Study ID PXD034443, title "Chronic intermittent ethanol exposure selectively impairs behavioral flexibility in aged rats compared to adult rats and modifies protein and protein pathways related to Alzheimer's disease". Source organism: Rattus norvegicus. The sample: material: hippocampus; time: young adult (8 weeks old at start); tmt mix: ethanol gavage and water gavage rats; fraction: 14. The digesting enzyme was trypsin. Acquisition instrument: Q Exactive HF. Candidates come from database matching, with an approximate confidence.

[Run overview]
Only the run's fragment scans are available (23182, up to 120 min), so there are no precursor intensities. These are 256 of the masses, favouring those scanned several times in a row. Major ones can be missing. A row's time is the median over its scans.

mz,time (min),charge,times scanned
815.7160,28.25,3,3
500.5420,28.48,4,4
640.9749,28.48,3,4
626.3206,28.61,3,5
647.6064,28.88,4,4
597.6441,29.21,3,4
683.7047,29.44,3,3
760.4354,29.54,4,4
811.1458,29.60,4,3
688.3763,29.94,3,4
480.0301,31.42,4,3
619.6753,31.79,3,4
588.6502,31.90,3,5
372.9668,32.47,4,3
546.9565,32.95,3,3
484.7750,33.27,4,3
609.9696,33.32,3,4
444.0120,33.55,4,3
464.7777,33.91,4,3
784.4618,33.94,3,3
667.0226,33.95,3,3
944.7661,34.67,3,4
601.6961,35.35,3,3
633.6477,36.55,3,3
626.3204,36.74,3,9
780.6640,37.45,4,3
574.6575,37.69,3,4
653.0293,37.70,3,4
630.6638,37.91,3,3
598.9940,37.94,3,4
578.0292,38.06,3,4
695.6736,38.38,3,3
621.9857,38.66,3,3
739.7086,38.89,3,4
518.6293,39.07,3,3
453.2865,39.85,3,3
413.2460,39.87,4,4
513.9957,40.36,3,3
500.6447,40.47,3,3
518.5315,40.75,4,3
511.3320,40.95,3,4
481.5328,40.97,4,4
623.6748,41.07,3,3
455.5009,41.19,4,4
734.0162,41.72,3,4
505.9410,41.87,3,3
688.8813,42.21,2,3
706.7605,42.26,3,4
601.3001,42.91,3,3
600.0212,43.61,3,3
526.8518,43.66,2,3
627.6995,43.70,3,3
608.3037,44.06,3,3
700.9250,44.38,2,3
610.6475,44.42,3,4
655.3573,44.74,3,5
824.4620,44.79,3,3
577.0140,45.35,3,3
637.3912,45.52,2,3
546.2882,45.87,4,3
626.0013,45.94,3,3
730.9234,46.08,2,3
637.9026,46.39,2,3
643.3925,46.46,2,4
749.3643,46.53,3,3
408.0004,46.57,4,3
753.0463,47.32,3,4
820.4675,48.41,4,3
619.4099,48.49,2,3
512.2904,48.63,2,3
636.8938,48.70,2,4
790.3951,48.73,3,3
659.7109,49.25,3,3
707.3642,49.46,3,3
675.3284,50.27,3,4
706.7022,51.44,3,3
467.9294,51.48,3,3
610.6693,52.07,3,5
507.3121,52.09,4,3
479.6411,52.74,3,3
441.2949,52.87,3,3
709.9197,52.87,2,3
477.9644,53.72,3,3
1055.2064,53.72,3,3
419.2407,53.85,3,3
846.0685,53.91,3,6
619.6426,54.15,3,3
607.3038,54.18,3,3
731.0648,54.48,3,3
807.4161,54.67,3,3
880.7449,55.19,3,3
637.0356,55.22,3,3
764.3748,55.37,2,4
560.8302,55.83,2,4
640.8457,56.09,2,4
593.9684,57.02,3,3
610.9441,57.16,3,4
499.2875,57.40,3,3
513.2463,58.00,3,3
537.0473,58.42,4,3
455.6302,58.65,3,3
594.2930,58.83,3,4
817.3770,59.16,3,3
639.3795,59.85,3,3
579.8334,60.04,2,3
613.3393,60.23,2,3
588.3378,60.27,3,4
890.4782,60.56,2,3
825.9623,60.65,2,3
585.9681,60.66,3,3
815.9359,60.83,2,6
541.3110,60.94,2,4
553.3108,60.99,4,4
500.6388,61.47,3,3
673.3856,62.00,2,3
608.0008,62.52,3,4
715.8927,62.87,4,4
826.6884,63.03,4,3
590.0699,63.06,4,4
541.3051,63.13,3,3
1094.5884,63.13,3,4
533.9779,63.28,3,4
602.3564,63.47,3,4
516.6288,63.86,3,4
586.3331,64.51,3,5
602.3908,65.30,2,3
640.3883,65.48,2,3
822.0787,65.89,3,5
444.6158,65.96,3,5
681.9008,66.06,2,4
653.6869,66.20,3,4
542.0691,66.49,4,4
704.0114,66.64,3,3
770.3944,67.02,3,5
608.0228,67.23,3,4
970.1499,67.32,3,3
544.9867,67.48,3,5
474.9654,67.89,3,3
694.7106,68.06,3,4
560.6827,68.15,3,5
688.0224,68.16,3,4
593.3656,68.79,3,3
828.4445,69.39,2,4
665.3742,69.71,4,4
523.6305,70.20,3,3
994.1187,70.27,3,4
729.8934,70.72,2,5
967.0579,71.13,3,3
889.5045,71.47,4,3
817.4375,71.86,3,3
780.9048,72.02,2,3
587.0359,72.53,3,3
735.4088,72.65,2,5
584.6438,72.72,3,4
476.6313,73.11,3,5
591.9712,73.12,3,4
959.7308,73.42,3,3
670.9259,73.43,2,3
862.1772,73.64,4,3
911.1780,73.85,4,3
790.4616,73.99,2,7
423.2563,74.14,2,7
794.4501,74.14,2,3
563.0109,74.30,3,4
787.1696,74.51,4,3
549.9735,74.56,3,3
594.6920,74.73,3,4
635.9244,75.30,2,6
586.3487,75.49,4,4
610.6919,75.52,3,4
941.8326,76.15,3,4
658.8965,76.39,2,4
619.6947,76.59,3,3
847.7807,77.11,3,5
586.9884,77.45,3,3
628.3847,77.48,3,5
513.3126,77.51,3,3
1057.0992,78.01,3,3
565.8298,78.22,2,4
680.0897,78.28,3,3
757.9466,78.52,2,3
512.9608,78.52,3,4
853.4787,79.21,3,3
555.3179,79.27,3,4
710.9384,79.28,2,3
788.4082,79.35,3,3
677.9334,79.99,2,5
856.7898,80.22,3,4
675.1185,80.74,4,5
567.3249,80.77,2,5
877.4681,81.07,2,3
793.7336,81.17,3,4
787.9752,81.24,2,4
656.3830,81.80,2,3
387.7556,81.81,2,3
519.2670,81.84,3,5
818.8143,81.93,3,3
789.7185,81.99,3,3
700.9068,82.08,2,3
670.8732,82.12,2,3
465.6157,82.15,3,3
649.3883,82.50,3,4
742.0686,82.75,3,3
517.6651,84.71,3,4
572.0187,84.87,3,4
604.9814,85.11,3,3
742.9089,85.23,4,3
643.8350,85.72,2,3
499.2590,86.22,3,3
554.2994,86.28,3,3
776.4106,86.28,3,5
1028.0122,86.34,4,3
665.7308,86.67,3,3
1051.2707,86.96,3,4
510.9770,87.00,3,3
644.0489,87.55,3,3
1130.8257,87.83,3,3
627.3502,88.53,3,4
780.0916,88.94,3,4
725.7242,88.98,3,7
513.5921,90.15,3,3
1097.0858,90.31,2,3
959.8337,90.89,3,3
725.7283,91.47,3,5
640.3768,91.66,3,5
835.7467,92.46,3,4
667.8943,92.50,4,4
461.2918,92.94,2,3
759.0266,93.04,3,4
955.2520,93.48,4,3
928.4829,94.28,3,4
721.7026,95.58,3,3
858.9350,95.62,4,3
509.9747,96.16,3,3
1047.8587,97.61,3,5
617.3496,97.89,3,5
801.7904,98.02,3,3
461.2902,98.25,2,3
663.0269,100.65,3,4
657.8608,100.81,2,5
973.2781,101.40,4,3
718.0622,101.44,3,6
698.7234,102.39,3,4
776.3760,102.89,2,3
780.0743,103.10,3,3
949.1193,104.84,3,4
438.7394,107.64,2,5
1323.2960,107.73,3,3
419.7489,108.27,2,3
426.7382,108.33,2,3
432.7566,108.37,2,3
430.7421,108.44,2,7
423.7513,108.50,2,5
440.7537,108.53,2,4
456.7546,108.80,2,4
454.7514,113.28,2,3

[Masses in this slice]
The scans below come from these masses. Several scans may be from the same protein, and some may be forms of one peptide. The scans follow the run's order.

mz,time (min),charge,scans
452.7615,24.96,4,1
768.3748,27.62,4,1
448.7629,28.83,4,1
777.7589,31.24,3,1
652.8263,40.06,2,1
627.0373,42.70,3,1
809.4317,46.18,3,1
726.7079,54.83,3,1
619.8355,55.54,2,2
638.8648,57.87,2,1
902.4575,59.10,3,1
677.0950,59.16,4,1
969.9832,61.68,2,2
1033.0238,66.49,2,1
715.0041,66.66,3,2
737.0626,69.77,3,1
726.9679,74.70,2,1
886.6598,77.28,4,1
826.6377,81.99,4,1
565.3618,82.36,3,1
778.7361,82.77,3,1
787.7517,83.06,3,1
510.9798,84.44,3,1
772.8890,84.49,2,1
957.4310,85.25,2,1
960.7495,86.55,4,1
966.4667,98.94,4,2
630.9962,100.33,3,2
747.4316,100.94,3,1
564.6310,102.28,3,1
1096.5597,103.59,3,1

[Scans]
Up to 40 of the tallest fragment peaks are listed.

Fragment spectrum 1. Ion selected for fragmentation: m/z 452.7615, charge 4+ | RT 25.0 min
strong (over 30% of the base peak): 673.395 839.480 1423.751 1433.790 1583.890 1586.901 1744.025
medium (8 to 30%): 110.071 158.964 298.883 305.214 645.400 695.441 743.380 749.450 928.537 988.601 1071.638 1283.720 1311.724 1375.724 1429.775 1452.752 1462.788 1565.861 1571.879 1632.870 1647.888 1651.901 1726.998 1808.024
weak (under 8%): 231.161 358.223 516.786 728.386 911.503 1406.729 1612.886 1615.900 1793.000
What it could be:
1) (+304.21)-RPDM(+15.99)HRPFK(+304.21) (very likely, 90%)
Assignments:
695.441: y3
988.601: y5
231.161: b1 2+
673.395: b3
1071.638: y6-CH4SO
1283.720: y8-CH4SO
645.400: a3
1808.024: parent
110.071: imm(H)
305.214: tag ion

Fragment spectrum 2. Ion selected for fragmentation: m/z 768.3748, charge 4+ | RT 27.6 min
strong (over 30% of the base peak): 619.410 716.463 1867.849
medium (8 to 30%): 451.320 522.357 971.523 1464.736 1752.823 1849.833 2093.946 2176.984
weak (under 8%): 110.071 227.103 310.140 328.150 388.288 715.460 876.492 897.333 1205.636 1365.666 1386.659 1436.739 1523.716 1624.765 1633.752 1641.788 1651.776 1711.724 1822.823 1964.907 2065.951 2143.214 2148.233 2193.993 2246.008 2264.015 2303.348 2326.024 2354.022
What it could be:
1) TDQHGK(+304.21)PHC(+57.02)VC(+57.02)QDPETC(+57.02)PPAK(+304.21) (near certain, 99%)
Assignments:
451.320: y1
522.357: y2
619.410: y3
716.463: y4
876.492: y5
971.523: b6
1205.636: b8
1365.666: b9
1464.736: b10
1624.765: b11
1752.823: b12
1867.849: b13
1964.907: b14
2093.946: b15
1849.833: b13-H2O
2176.984: b16-H2O
1436.739: a10
2065.951: a15
227.103: int(PE)
310.140: int(PET-H2O)
328.150: int(PET)
110.071: imm(H)

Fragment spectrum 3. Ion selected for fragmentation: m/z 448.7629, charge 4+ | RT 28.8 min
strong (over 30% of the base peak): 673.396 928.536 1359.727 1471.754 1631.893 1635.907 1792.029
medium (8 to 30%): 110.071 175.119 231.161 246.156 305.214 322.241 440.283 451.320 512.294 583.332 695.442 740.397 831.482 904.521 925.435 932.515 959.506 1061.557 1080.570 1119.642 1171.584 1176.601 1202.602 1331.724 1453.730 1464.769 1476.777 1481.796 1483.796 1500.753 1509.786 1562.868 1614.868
Relative to scan 1, the neutral mass is about 15.99 Da lighter. Recurring here: that scan's b1 2+, b3 and y3.
What it could be:
1) (+304.21)-RPDMHRPFK(+304.21) (near certain, 99%)
Assignments:
451.320: y1
695.442: y3
1119.642: y6
1331.724: y8
231.161: b1 2+
673.396: b3
1080.570: b6-NH3
1792.029: parent
110.071: imm(H)
305.214: tag ion

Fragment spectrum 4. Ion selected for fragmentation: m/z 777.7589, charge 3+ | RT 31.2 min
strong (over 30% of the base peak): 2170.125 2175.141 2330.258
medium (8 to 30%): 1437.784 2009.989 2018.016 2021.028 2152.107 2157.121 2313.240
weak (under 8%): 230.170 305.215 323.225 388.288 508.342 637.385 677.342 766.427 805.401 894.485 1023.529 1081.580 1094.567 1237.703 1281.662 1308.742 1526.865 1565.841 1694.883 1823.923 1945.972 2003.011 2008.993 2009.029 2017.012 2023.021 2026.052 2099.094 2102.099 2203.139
What it could be:
1) (+304.21)-NEEQK(+304.21)AEQEEGK(+304.21) (near certain, 99%)
Assignments:
508.342: y2
637.385: y3
766.427: y4
894.485: y5
1023.529: y6
1094.567: y7
1526.865: y8
677.342: b3
805.401: b4
1237.703: b5
1308.742: b6
1437.784: b7
1565.841: b8
1694.883: b9
1823.923: b10
305.215: tag ion

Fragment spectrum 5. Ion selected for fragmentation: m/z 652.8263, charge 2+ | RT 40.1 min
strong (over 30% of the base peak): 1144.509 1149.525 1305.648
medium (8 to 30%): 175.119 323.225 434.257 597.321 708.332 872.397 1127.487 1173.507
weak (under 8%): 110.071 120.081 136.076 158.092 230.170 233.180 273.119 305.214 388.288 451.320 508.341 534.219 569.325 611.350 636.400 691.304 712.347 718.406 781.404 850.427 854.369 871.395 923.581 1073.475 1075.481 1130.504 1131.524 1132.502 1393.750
What it could be:
1) (+304.21)-EYPSSFDR (near certain, 99%)
Assignments:
175.119: y1
708.332: y6
871.395: y7
434.257: b1
597.321: b2
781.404: b4
158.092: y1-NH3
273.119: y2-NH3
691.304: y6-NH3
854.369: y7-NH3
850.427: b5-H2O
569.325: a2
534.219: int(PSSFD)
120.081: imm(F)
136.076: imm(Y)
305.214: tag ion

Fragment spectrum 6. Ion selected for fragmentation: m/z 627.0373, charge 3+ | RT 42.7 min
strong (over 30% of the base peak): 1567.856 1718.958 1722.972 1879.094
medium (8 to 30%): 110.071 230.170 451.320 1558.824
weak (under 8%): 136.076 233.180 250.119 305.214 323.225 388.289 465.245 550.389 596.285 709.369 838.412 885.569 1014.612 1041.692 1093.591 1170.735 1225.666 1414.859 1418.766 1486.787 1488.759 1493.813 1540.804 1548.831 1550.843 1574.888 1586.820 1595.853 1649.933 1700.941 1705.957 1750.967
What it could be:
1) (+304.21)-C(+57.02)MLEGTK(+304.21)K(+304.21) (very likely, 90%)
Assignments:
451.320: y1
1041.692: y4
1170.735: y5
1414.859: y7
465.245: b1
596.285: b2
709.369: b3
838.412: b4
1879.094: parent
305.214: tag ion

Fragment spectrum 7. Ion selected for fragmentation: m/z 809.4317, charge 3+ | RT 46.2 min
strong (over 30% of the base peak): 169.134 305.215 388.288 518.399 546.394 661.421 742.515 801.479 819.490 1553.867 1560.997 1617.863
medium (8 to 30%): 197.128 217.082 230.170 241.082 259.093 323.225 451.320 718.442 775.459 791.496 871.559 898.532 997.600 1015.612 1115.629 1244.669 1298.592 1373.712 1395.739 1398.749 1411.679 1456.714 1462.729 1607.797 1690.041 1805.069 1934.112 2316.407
What it could be:
1) K(+304.21)LDGTPVIK(+304.21)EDEEEES (near certain, 98%)
Assignments:
1298.592: y8
1411.679: y9
1607.797: y11
546.394: b2
661.421: b3
718.442: b4
819.490: b5
1015.612: b7
1560.997: b9
1690.041: b10
1805.069: b11
1934.112: b12
217.082: y2-H2O
801.479: b5-H2O
898.532: b6-H2O
997.600: b7-H2O
518.399: a2
791.496: a5
169.134: int(PV-CO)
197.128: int(PV)
241.082: int(EE-H2O)
259.093: int(EE)
742.515: int(PVIK(+304.21))
871.559: int(PVIK(+304.21)E)
305.215: tag ion

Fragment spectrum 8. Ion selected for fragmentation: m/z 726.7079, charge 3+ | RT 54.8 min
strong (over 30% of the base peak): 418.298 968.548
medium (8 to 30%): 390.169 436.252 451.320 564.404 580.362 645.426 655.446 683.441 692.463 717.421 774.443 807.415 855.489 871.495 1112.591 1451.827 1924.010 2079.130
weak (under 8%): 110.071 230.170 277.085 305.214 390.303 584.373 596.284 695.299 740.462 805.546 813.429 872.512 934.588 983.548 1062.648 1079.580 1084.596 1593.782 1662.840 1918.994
What it could be:
1) (+304.21)-LPS(+79.97)VGDQEPPGHEK(+304.21) (near certain, 98%)
Assignments:
451.320: y1
580.362: y2
717.421: y3
774.443: y4
871.495: y5
436.252: y5 2+
968.548: y6
418.298: b1
1079.580: y7-H2O
1662.840: y13-H3PO4
584.373: b3-H3PO4
683.441: b4-H3PO4
740.462: b5-H3PO4
855.489: b6-H3PO4
983.548: b7-H3PO4
1112.591: b8-H3PO4
390.303: a1
110.071: imm(H)
305.214: tag ion

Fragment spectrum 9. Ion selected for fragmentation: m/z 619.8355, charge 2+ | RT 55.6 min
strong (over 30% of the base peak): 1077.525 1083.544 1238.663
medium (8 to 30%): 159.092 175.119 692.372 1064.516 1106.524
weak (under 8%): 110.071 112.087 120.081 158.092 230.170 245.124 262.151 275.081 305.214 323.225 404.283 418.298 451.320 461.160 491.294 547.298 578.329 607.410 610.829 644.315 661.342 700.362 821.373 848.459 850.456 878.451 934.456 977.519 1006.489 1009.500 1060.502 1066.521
What it could be:
1) (+304.21)-LC(+57.02)NWVSR (near certain, 99%)
Assignments:
175.119: y1
262.151: y2
547.298: y4
661.342: y5
821.373: y6
418.298: b1
578.329: b2
692.372: b3
878.451: b4
977.519: b5
158.092: y1-NH3
245.124: y2-NH3
644.315: y5-NH3
850.456: a4
610.829: parent-H2O 2+
1238.663: parent
112.087: imm(R-NH3)
159.092: imm(W)
305.214: tag ion

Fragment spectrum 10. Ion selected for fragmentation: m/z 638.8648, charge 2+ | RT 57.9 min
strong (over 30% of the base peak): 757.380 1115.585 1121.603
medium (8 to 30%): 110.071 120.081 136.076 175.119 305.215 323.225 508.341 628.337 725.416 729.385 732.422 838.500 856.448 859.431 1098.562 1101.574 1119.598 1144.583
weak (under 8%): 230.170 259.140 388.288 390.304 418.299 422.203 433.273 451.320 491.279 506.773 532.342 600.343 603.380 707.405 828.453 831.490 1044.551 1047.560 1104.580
What it could be:
1) (+304.21)-IGYSLYTR (very likely, 90%)
Assignments:
175.119: y1
859.431: y7
418.299: b1
725.416: b4
838.500: b5
259.140: y2-NH3
422.203: y3-NH3
707.405: b4-H2O
390.304: a1
136.076: imm(Y)
305.215: tag ion

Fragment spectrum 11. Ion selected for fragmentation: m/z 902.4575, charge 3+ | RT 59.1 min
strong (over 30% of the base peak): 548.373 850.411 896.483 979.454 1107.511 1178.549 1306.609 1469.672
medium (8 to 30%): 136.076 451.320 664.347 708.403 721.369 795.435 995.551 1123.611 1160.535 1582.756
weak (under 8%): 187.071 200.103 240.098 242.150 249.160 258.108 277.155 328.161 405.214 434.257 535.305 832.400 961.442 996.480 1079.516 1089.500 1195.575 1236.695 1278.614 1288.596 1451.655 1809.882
What it could be:
1) (+304.21)-ETEGEEQAQYLQVTSC(+57.02)PK(+304.21) (near certain, 99%)
Assignments:
451.320: y1
548.373: y2
708.403: y3
795.435: y4
896.483: y5
995.551: y6
1123.611: y7
1236.695: y8
434.257: b1
535.305: b2
664.347: b3
721.369: b4
850.411: b5
979.454: b6
1107.511: b7
1178.549: b8
1306.609: b9
1469.672: b10
1582.756: b11
1809.882: b13
832.400: b5-H2O
961.442: b6-H2O
1089.500: b7-H2O
1160.535: b8-H2O
1288.596: b9-H2O
1451.655: b10-H2O
1079.516: a7
1278.614: a9
187.071: int(EG)
200.103: int(QA)
240.098: int(EQ-H2O)
242.150: int(LQ)
249.160: int(YL-CO)
258.108: int(EQ)
277.155: int(YL)
328.161: int(QAQ)
405.214: int(QYL)
136.076: imm(Y)

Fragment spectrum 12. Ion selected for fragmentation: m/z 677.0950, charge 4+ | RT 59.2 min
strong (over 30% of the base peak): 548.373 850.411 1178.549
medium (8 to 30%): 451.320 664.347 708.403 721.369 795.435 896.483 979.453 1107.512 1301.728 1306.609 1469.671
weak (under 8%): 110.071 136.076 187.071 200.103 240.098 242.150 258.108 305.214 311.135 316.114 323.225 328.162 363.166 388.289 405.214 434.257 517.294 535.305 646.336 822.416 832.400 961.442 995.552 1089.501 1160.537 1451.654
The same neutral mass as scan 11, in a different charge state and at about the same time. Recurring here: scan 11's b9, b10, y1, y2, y3, y4, y5 and y6.
What it could be:
1) (+304.21)-ETEGEEQAQYLQVTSC(+57.02)PK(+304.21) (near certain, 99%)
Assignments:
451.320: y1
548.373: y2
708.403: y3
795.435: y4
896.483: y5
995.552: y6
434.257: b1
535.305: b2
664.347: b3
721.369: b4
850.411: b5
979.453: b6
1107.512: b7
1178.549: b8
1306.609: b9
1469.671: b10
517.294: b2-H2O
646.336: b3-H2O
832.400: b5-H2O
961.442: b6-H2O
1089.501: b7-H2O
1160.537: b8-H2O
1451.654: b10-H2O
822.416: a5
187.071: int(EG)
200.103: int(QA)
240.098: int(EQ-H2O)
242.150: int(LQ)
258.108: int(EQ)
316.114: int(EGE)
328.162: int(QAQ)
363.166: int(AQY)
405.214: int(QYL)
136.076: imm(Y)
305.214: tag ion

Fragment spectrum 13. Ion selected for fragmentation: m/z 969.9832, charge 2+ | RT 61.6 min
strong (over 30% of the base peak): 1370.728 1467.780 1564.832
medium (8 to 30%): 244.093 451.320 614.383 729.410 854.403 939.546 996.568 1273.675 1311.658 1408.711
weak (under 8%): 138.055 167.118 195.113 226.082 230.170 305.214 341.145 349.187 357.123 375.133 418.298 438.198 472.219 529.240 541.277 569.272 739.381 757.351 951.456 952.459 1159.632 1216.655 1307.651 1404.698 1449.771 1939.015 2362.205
What it could be:
1) QDMPPPGGYGPIDYK(+304.21) (near certain, 99%)
Assignments:
451.320: y1
614.383: y2
729.410: y3
939.546: y5
996.568: y6
1159.632: y7
1216.655: y8
1273.675: y9
1370.728: y10
1467.780: y11
1564.832: y12
244.093: b2
375.133: b3
1449.771: y11-H2O
226.082: b2-H2O
357.123: b3-H2O
167.118: int(PP-CO)
195.113: int(PP)
349.187: int(PPPG)
472.219: int(PPGGY)
529.240: int(PPGGYG)
569.272: int(PPPGGY)
305.214: tag ion

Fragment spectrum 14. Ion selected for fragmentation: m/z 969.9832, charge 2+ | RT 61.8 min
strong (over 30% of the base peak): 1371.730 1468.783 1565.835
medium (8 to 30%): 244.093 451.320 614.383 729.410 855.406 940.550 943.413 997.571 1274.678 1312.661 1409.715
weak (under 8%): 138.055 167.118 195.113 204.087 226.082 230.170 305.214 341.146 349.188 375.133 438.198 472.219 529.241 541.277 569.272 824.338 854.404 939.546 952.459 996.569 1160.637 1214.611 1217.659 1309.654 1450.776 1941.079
Same precursor as scan 13 and at about the same time. Shared peaks include that scan's b2, b3, y1, y2, y3, y5 and y6.
What it could be:
1) QDMPPPGGYGPIDYK(+304.21) (near certain, 99%)
Assignments:
451.320: y1
614.383: y2
729.410: y3
939.546: y5
996.569: y6
244.093: b2
375.133: b3
226.082: b2-H2O
349.188: int(PPPG)
472.219: int(PPGGY)
529.241: int(PPGGYG)
569.272: int(PPPGGY)
305.214: tag ion

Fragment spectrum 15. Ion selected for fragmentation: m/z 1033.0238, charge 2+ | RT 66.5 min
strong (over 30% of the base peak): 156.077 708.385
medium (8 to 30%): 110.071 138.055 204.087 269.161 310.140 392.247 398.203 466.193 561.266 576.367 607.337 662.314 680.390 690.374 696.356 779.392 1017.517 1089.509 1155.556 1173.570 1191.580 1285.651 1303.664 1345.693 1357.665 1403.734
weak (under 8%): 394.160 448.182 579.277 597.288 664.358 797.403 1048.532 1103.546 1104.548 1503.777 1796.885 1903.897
What it could be:
1) (+304.21)-STGGTPPDSSLVTYELH (near certain, 99%)
Assignments:
156.077: y1
269.161: y2
398.203: y3
561.266: y4
662.314: y5
1048.532: y9
1357.665: y12
392.247: b1
607.337: b4
708.385: b5
1017.517: b8
1104.548: b9
1191.580: b10
1403.734: b12
1796.885: b15
690.374: b5-H2O
1173.570: b10-H2O
680.390: a5
310.140: int(PPD)
394.160: int(TYE)
597.288: int(PPDSSL)
110.071: imm(H)

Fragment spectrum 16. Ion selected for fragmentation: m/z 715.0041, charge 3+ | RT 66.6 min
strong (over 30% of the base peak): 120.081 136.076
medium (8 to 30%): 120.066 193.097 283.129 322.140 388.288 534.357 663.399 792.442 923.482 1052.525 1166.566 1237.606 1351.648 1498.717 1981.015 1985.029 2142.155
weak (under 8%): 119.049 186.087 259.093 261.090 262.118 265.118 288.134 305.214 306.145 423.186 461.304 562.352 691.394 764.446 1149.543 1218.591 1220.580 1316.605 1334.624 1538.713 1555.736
What it could be:
1) TK(+304.21)EEMENANFGFTGYT (near certain, 99%)
Assignments:
120.066: y1
283.129: y2
534.357: b2
663.399: b3
792.442: b4
923.482: b5
1052.525: b6
1166.566: b7
1237.606: b8
1351.648: b9
1498.717: b10
1555.736: b11
265.118: y2-H2O
322.140: y3-H2O
423.186: y4-H2O
1149.543: b7-NH3
1220.580: b8-NH3
1334.624: b9-NH3
1538.713: b11-NH3
764.446: a4
186.087: int(NA)
259.093: int(EE)
261.090: int(EM)
262.118: int(NF)
288.134: int(GFT-H2O)
306.145: int(GFT)
562.352: int(K(+304.21)E)
691.394: int(K(+304.21)EE)
120.081: imm(F)
136.076: imm(Y)
305.214: tag ion

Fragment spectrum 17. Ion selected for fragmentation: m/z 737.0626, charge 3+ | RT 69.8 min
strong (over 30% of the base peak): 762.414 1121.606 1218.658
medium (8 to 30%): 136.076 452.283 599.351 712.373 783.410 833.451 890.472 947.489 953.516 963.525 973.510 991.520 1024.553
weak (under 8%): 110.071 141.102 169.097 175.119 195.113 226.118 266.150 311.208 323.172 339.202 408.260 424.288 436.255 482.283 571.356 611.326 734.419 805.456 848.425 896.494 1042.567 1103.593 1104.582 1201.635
What it could be:
1) (+304.21)-FFYAGTPPAGLATEAHVR (near certain, 99%)
Assignments:
175.119: y1
482.283: y4
611.326: y5
712.373: y6
783.410: y7
896.494: y8
953.516: y9
1024.553: y10
1121.606: y11
1218.658: y12
452.283: b1
599.351: b2
762.414: b3
833.451: b4
890.472: b5
991.520: b6
1103.593: y11-H2O
1104.582: y11-NH3
1201.635: y12-NH3
973.510: b6-H2O
424.288: a1
571.356: a2
734.419: a3
805.456: a4
963.525: a6
141.102: int(PA-CO)
169.097: int(PA)
195.113: int(PP)
226.118: int(PAG)
266.150: int(PPA)
323.172: int(PPAG)
339.202: int(PAGL)
436.255: int(PPAGL)
110.071: imm(H)
136.076: imm(Y)

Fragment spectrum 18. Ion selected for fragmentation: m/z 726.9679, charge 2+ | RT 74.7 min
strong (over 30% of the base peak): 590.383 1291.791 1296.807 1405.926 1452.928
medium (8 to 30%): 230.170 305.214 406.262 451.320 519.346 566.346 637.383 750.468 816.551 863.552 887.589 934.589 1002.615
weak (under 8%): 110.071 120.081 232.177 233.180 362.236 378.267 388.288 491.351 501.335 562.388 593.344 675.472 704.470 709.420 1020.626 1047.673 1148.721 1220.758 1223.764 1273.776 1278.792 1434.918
What it could be:
1) (+304.21)-TLAILADK(+304.21) (near certain, 99%)
Assignments:
451.320: y1
566.346: y2
637.383: y3
750.468: y4
863.552: y5
934.589: y6
1047.673: y7
406.262: b1
519.346: b2
590.383: b3
816.551: b5
887.589: b6
1002.615: b7
501.335: b2-H2O
378.267: a1
491.351: a2
562.388: a3
1452.928: parent
305.214: tag ion

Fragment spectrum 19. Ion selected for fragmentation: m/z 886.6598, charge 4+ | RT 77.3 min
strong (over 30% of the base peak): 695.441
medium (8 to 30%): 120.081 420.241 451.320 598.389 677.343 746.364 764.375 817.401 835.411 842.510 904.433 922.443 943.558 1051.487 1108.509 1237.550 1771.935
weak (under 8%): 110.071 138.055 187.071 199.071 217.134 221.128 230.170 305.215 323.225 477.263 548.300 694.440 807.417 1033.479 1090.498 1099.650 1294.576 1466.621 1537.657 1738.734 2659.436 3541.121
What it could be:
1) (+304.21)-N(+0.98)GAESASEGEGGDANSGSTDSSGDGVTFPFK(+304.21) (near certain, 99%)
Assignments:
451.320: y1
598.389: y2
695.441: y3
842.510: y4
943.558: y5
1099.650: y7
420.241: b1
477.263: b2
548.300: b3
677.343: b4
764.375: b5
835.411: b6
922.443: b7
1051.487: b8
1108.509: b9
1237.550: b10
1294.576: b11
1466.621: b13
1537.657: b14
1738.734: b16
746.364: b5-H2O
817.401: b6-H2O
904.433: b7-H2O
1033.479: b8-H2O
1090.498: b9-H2O
807.417: a6
187.071: int(EG)
120.081: imm(F)
305.215: tag ion

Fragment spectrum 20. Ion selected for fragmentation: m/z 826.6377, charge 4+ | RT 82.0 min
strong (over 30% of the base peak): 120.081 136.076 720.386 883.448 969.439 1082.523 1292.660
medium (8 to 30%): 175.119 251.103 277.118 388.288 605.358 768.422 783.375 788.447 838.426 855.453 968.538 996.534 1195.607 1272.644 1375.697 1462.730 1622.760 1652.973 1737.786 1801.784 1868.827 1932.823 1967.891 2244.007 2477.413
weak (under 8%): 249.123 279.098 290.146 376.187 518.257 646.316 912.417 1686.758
What it could be:
1) DGK(+304.21)DYIFEVMDC(+57.02)SM(+15.99)PLIGEHQVEDR (very likely, 90%)
2) DGK(+304.21)DYIFEVM(+15.99)DC(+57.02)SMPLIGEHQVEDR (long shot, 10%)
The peaks do not settle the modification site.
Assignments, taking the likeliest candidate:
175.119: y1
290.146: y2
518.257: y4
646.316: y5
783.375: y6
912.417: y7
969.439: y8
1082.523: y9
1195.607: y10
1292.660: y11
1686.758: y14
1801.784: y15
1932.823: y16
605.358: b3
720.386: b4
883.448: b5
996.534: b6
1272.644: b8
1375.697: y12-CH4SO
1462.730: y13-CH4SO
1622.760: y14-CH4SO
1737.786: y15-CH4SO
1868.827: y16-CH4SO
1967.891: y17-CH4SO
2244.007: y19-CH4SO
855.453: a5
968.538: a6
249.123: int(FE-CO)
251.103: int(DY-CO)
277.118: int(FE)
279.098: int(DY)
376.187: int(FEV)
768.422: int(GK(+304.21)DY)
120.081: imm(F)
136.076: imm(Y)

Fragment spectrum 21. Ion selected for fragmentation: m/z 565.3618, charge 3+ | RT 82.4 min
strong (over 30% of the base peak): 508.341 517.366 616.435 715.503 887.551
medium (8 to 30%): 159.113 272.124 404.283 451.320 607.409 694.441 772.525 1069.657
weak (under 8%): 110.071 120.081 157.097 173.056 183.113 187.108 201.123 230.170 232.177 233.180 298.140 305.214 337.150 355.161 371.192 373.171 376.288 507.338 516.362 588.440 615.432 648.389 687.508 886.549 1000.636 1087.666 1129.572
What it could be:
1) (+304.21)-VIVVGDLSVGK(+304.21) (near certain, 99%)
Assignments:
451.320: y1
508.341: y2
607.409: y3
694.441: y4
404.283: b1
517.366: b2
616.435: b3
715.503: b4
772.525: b5
887.551: b6
1000.636: b7
1087.666: b8
1069.657: b8-H2O
376.288: a1
588.440: a3
687.508: a4
157.097: int(VG)
159.113: int(SV-CO)
173.056: int(GD)
183.113: int(LS-H2O)
187.108: int(SV)
201.123: int(LS)
272.124: int(VGD)
371.192: int(VVGD)
373.171: int(GDLS)
305.214: tag ion

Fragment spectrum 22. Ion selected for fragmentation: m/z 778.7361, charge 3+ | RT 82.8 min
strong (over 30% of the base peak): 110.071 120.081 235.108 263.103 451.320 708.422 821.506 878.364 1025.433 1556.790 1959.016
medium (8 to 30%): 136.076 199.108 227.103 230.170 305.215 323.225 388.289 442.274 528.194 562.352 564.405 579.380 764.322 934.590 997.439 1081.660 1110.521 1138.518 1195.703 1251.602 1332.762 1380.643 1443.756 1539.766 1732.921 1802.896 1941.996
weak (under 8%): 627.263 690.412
What it could be:
1) DFLPEGEDVHNFLLEQK(+304.21) (near certain, 99%)
Assignments:
451.320: y1
579.380: y2
708.422: y3
821.506: y4
934.590: y5
1081.660: y6
1195.703: y7
1332.762: y8
1732.921: y12
1959.016: y14
263.103: b2
562.352: y2-NH3
690.412: y3-H2O
1941.996: y14-NH3
235.108: a2
199.108: int(PE-CO)
227.103: int(PE)
528.194: int(PEGED)
627.263: int(PEGEDV)
110.071: imm(H)
120.081: imm(F)
305.215: tag ion

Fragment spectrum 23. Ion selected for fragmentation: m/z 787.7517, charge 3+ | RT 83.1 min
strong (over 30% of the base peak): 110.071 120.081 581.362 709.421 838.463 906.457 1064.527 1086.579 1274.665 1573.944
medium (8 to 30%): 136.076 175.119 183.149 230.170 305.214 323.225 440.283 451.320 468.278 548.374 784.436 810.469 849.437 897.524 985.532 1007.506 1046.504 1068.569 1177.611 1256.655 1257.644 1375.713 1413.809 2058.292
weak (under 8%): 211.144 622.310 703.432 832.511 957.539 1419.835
What it could be:
1) (+304.21)-YLQEFTPLGTGGGLYHFR with an M+1 precursor (near certain, 99%)
Assignments:
175.119: y1
622.310: y4
849.437: y7
906.457: y8
1007.506: y9
1064.527: y10
1177.611: y11
1274.665: y12
1375.713: y13
468.278: b1
581.362: b2
709.421: b3
838.463: b4
985.532: b5
1086.579: b6
1256.655: y12-H2O
1257.644: y12-NH3
1068.569: b6-H2O
440.283: a1
810.469: a4
957.539: a5
183.149: int(PL-CO)
211.144: int(PL)
110.071: imm(H)
120.081: imm(F)
136.076: imm(Y)
305.214: tag ion

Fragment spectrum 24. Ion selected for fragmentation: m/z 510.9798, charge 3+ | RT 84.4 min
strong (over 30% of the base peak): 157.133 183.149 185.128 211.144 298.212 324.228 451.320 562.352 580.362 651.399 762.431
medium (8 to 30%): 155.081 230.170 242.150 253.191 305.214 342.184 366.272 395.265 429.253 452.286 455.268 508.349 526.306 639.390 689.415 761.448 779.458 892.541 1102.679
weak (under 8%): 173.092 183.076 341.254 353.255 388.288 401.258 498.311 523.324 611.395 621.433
What it could be:
1) IALMPLLQAEK(+304.21) (near certain, 99%)
Assignments:
451.320: y1
580.362: y2
651.399: y3
779.458: y4
892.541: y5
1102.679: y7
185.128: b2
298.212: b3
429.253: b4
526.306: b5
639.390: b6
562.352: y2-H2O
761.448: y4-H2O
762.431: y4-NH3
157.133: a2
401.258: a4
498.311: a5
611.395: a6
183.149: int(PL-CO)
211.144: int(PL)
242.150: int(LQ)
324.228: int(PLL)
342.184: int(LMP)
452.286: int(PLLQ)
455.268: int(LMPL)
523.324: int(PLLQA)
305.214: tag ion

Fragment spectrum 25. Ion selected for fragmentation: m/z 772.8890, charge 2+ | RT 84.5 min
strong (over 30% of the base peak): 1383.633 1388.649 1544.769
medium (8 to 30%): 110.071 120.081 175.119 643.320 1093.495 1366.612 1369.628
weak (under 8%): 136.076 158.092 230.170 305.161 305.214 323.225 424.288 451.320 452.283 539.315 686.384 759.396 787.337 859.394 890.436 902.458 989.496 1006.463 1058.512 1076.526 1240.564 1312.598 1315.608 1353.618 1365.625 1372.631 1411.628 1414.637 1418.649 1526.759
What it could be:
1) (+304.21)-FSFSESSFFR (near certain, 99%)
Assignments:
175.119: y1
643.320: y5
859.394: y7
1006.463: y8
1093.495: y9
452.283: b1
539.315: b2
686.384: b3
902.458: b5
989.496: b6
1076.526: b7
158.092: y1-NH3
305.161: y2-NH3
1058.512: b7-H2O
424.288: a1
1544.769: parent
120.081: imm(F)
305.214: tag ion

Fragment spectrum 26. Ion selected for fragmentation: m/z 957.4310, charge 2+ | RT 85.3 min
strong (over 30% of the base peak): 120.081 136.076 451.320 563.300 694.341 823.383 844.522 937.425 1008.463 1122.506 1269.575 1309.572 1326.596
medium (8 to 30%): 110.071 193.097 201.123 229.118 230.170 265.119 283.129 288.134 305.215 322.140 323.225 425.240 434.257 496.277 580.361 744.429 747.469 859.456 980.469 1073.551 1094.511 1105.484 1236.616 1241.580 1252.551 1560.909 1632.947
Relative to scan 16, the neutral mass is about 229.14 Da lighter. Shared peaks include that scan's y2. Moved by the same mass: that scan's b3 to 434.257 (b1 here), b4 to 563.300 (b2 here), b5 to 694.341 (b3 here), b6 to 823.383 (b4 here), b7 to 937.425 (b5 here).
What it could be:
1) (+304.21)-EEMENANFGFTGYT (near certain, 99%)
Assignments:
283.129: y2
434.257: b1
563.300: b2
694.341: b3
823.383: b4
937.425: b5
1008.463: b6
1122.506: b7
1269.575: b8
1326.596: b9
265.119: y2-H2O
322.140: y3-H2O
1105.484: b7-NH3
1252.551: b8-NH3
1309.572: b9-NH3
980.469: a6
1094.511: a7
1241.580: a8
120.081: imm(F)
136.076: imm(Y)
305.215: tag ion

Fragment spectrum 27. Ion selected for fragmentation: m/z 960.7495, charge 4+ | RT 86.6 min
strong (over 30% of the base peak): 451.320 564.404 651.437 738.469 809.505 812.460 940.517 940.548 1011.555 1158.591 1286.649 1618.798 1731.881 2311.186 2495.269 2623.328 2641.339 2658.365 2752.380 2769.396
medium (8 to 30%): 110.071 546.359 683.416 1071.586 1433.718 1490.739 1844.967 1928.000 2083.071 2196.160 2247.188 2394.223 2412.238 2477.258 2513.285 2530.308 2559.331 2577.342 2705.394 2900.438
What it could be:
1) (+304.21)-QLHEQAM(+15.99)QFGQLLTHLDTTQQMMASSLK(+304.21) (near certain, 99%)
Assignments:
451.320: y1
564.404: y2
651.437: y3
738.469: y4
809.505: y5
940.548: y6
1071.586: y7
546.359: b2
683.416: b3
812.460: b4
940.517: b5
1011.555: b6
1158.591: b7
1286.649: b8
1433.718: b9
1490.739: b10
1618.798: b11
1731.881: b12
1844.967: b13
2083.071: b15
2196.160: b16
2311.186: b17
2412.238: b18
2513.285: b19
2641.339: b20
2769.396: b21
2900.438: b22
1928.000: b14-H2O
2247.188: b17-CH4SO
2394.223: b18-H2O
2495.269: b19-H2O
2577.342: b20-CH4SO
2623.328: b20-H2O
2705.394: b21-CH4SO
2752.380: b21-NH3
110.071: imm(H)

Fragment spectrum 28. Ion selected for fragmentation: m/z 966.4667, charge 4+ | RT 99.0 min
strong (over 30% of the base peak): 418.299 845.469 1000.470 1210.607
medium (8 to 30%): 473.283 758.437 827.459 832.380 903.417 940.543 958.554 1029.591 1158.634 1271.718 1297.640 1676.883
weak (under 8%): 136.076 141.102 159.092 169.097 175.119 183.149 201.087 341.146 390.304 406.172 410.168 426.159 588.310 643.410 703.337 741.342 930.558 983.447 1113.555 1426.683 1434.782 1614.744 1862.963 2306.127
What it could be:
1) (+304.21)-IPQDSIAEIYNQWEEQGMESPLPAEDDNAIR (near certain, 99%)
Assignments:
175.119: y1
473.283: y4
588.310: y5
703.337: y6
832.380: y7
903.417: y8
1000.470: y9
1113.555: y10
1210.607: y11
1297.640: y12
1426.683: y13
1614.744: y15
418.299: b1
643.410: b3
758.437: b4
845.469: b5
958.554: b6
1029.591: b7
1158.634: b8
1271.718: b9
1434.782: b10
1676.883: b12
1862.963: b13
2306.127: b17
983.447: y9-NH3
827.459: b5-H2O
940.543: b6-H2O
390.304: a1
930.558: a6
141.102: int(PA-CO)
169.097: int(PA)
201.087: int(AE)
341.146: int(PQD)
406.172: int(YNQ)
136.076: imm(Y)
159.092: imm(W)

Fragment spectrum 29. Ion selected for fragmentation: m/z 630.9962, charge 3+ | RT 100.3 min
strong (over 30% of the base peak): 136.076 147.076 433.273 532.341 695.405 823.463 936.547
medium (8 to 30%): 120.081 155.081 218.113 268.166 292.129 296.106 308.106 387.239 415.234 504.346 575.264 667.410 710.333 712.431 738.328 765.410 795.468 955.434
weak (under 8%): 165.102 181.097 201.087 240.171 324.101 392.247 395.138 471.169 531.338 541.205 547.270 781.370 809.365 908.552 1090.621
What it could be:
1) (+304.21)-QVYQLPGLFC(+57.02)YAQ (near certain, 99%)
Assignments:
147.076: y1
218.113: y2
541.205: y4
955.434: y8
433.273: b1
532.341: b2
695.405: b3
823.463: b4
936.547: b5
1090.621: b7
201.087: y2-NH3
504.346: a2
667.410: a3
795.468: a4
908.552: a5
155.081: int(PG)
268.166: int(LPG)
292.129: int(YQ)
296.106: int(C(+57.02)Y-CO)
308.106: int(FC(+57.02))
324.101: int(C(+57.02)Y)
395.138: int(C(+57.02)YA)
415.234: int(PGLF)
471.169: int(FC(+57.02)Y)
575.264: int(PGLFC(+57.02))
738.328: int(PGLFC(+57.02)Y)
120.081: imm(F)
136.076: imm(Y)

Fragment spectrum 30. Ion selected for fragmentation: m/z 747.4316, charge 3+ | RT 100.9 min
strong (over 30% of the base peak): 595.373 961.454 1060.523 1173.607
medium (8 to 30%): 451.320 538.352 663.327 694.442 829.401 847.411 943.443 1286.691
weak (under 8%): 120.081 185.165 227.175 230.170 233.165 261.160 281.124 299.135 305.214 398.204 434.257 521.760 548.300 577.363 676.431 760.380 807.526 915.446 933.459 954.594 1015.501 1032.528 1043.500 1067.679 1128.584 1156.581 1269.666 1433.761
What it could be:
1) (+304.21)-ENDPSNVLLFLVGSK(+304.21) (near certain, 99%)
Assignments:
451.320: y1
538.352: y2
595.373: y3
694.442: y4
807.526: y5
954.594: y6
1067.679: y7
434.257: b1
548.300: b2
663.327: b3
760.380: b4
847.411: b5
961.454: b6
1060.523: b7
1173.607: b8
1286.691: b9
1433.761: b10
577.363: y3-H2O
676.431: y4-H2O
829.401: b5-H2O
943.443: b6-H2O
1043.500: b7-NH3
1156.581: b8-NH3
1269.666: b9-NH3
933.459: a6
1032.528: a7
227.175: int(LL)
233.165: int(LF-CO)
261.160: int(LF)
281.124: int(PSN-H2O)
299.135: int(PSN)
398.204: int(PSNV)
120.081: imm(F)
305.214: tag ion

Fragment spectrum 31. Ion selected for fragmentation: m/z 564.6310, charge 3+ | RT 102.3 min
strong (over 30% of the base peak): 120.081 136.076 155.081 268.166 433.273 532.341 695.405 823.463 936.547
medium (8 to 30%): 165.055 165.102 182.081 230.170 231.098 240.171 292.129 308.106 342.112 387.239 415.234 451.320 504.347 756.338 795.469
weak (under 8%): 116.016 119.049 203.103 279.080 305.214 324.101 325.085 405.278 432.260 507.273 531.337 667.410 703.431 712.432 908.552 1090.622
Against scan 29, this peptide measures about 199.10 Da lighter. Shared peaks include that scan's b1, b2, b3, b4, b5 and b7. Shifted by that mass: scan 29's y4 to 342.112 (y2 here), y8 to 756.338 (y6 here).
What it could be:
1) (+304.21)-QVYQLPGLFC(+57.02)Y (near certain, 99%)
Assignments:
182.081: y1
342.112: y2
756.338: y6
433.273: b1
532.341: b2
695.405: b3
823.463: b4
936.547: b5
1090.622: b7
324.101: y2-H2O
405.278: a1
504.347: a2
667.410: a3
795.469: a4
908.552: a5
155.081: int(PG)
268.166: int(LPG)
292.129: int(YQ)
308.106: int(FC(+57.02))
415.234: int(PGLF)
120.081: imm(F)
136.076: imm(Y)
305.214: tag ion

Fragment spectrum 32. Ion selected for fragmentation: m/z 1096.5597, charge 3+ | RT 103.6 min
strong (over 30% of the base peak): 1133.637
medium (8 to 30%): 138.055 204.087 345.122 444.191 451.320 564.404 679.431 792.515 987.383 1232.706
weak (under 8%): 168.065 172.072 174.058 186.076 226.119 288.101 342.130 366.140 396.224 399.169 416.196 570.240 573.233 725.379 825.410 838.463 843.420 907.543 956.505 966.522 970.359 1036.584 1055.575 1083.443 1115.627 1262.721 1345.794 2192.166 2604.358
What it could be:
1) (+42.01)-MNGVEGNNELPLANTSTSALVPEDLDLK(+304.21) (near certain, 99%)
Assignments:
451.320: y1
564.404: y2
679.431: y3
792.515: y4
907.543: y5
1036.584: y6
1133.637: y7
1232.706: y8
1345.794: y9
174.058: b1
288.101: b2
345.122: b3
444.191: b4
573.233: b5
987.383: b9
1115.627: y7-H2O
970.359: b9-NH3
1083.443: b10-NH3
416.196: a4
172.072: int(NG)
342.130: int(PED)
396.224: int(PLAN)
570.240: int(PEDLD)

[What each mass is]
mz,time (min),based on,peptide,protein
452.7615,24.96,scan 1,(+304.21)-RPDM(+15.99)HRPFK(+304.21),Slc7a11
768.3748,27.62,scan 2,TDQHGK(+304.21)PHC(+57.02)VC(+57.02)QDPETC(+57.02)PPAK(+304.21),Sparcl1
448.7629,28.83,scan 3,(+304.21)-RPDMHRPFK(+304.21),Slc7a11
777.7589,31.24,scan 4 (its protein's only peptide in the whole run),(+304.21)-NEEQK(+304.21)AEQEEGK(+304.21),Pnn (rests on one peptide)
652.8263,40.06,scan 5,(+304.21)-EYPSSFDR,Mtch2
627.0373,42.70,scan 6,(+304.21)-C(+57.02)MLEGTK(+304.21)K(+304.21),Sparcl1
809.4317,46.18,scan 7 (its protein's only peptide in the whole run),K(+304.21)LDGTPVIK(+304.21)EDEEEES,Dnal1 (rests on one peptide)
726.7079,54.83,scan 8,(+304.21)-LPS(+79.97)VGDQEPPGHEK(+304.21),Slc7a11
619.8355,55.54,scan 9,(+304.21)-LC(+57.02)NWVSR,Eif4g3
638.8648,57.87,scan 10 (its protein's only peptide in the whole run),(+304.21)-IGYSLYTR,Pnkd (rests on one peptide)
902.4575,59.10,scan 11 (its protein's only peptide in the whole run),(+304.21)-ETEGEEQAQYLQVTSC(+57.02)PK(+304.21),Kcna2 (rests on one peptide)
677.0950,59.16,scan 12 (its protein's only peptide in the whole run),(+304.21)-ETEGEEQAQYLQVTSC(+57.02)PK(+304.21),Kcna2 (rests on one peptide)
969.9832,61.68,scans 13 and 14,QDMPPPGGYGPIDYK(+304.21),Yjefn3
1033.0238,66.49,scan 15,(+304.21)-STGGTPPDSSLVTYELH,Dctn2
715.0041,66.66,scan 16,TK(+304.21)EEMENANFGFTGYT,a variant or close relative of Yjefn3
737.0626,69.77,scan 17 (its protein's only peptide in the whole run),(+304.21)-FFYAGTPPAGLATEAHVR,Endod1 (rests on one peptide)
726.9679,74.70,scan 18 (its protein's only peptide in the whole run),(+304.21)-TLAILADK(+304.21),Inpp4a (rests on one peptide)
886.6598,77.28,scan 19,(+304.21)-N(+0.98)GAESASEGEGGDANSGSTDSSGDGVTFPFK(+304.21),Eif4g3
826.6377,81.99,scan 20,DGK(+304.21)DYIFEVMDC(+57.02)SM(+15.99)PLIGEHQVEDR (site uncertain),Syn2
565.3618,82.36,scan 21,(+304.21)-VIVVGDLSVGK(+304.21),Rab34
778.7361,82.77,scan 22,DFLPEGEDVHNFLLEQK(+304.21),Eif4g3
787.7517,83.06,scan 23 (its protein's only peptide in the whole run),(+304.21)-YLQEFTPLGTGGGLYHFR with an M+1 precursor,Gmppa (rests on one peptide)
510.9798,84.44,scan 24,IALMPLLQAEK(+304.21),Yjefn3
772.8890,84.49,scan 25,(+304.21)-FSFSESSFFR,Syn2
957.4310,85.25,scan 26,(+304.21)-EEMENANFGFTGYT,a variant or close relative of Yjefn3
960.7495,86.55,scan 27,(+304.21)-QLHEQAM(+15.99)QFGQLLTHLDTTQQMMASSLK(+304.21),Dctn2
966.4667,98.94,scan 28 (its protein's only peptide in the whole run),(+304.21)-IPQDSIAEIYNQWEEQGMESPLPAEDDNAIR,Nup107 (rests on one peptide)
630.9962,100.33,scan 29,(+304.21)-QVYQLPGLFC(+57.02)YAQ,Mtch2
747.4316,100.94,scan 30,(+304.21)-ENDPSNVLLFLVGSK(+304.21),Rab34
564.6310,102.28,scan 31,(+304.21)-QVYQLPGLFC(+57.02)Y,Mtch2
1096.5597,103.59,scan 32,(+42.01)-MNGVEGNNELPLANTSTSALVPEDLDLK(+304.21),Tspyl4

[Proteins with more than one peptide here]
- Scans 1, 3 and 8: 2 peptides of Solute carrier family 7 member 11 (Slc7a11, A0ABK0LY33). These scans cover residues 59-72 and 449-457 of its 537 residues.
- Scans 2 and 6: 2 peptides of SPARC-like protein 1 (Sparcl1, P24054). These scans cover residues 416-436 and 460-467 of its 634 residues.
- Scans 5, 29 and 31: 3 peptides of Mitochondrial carrier homolog 2 (Mtch2, A0A0G2K7P7). These scans cover residues 47-59 and 103-110 of its 294 residues.
- Scans 9, 19 and 22: 3 peptides of Eukaryotic translation initiation factor 4 gamma, 3 (Eif4g3, A0A8I6APR0). These scans cover residues 748-778, 1150-1156 and 1534-1550 of its 1734 residues.
- Scans 13, 14, 16, 24 and 26: 4 peptides of NADH dehydrogenase [ubiquinone] 1 alpha subcomplex subunit 13 (Yjefn3, A0ABK0LD16) or of its close relatives.
- Scans 15 and 27: 2 peptides of Dynactin subunit 2 (Dctn2, Q6AYH5). These scans cover residues 195-211 and 339-366 of its 402 residues.
- Scans 20 and 25: 2 peptides of Synapsin-2 (Syn2, Q63537). These scans cover residues 380-404 and 551-560 of its 586 residues.
- Scans 21 and 30: 2 peptides of Ras-related protein Rab-34 (Rab34, Q5U1Y1). These scans cover residues 55-65 and 153-167 of its 259 residues.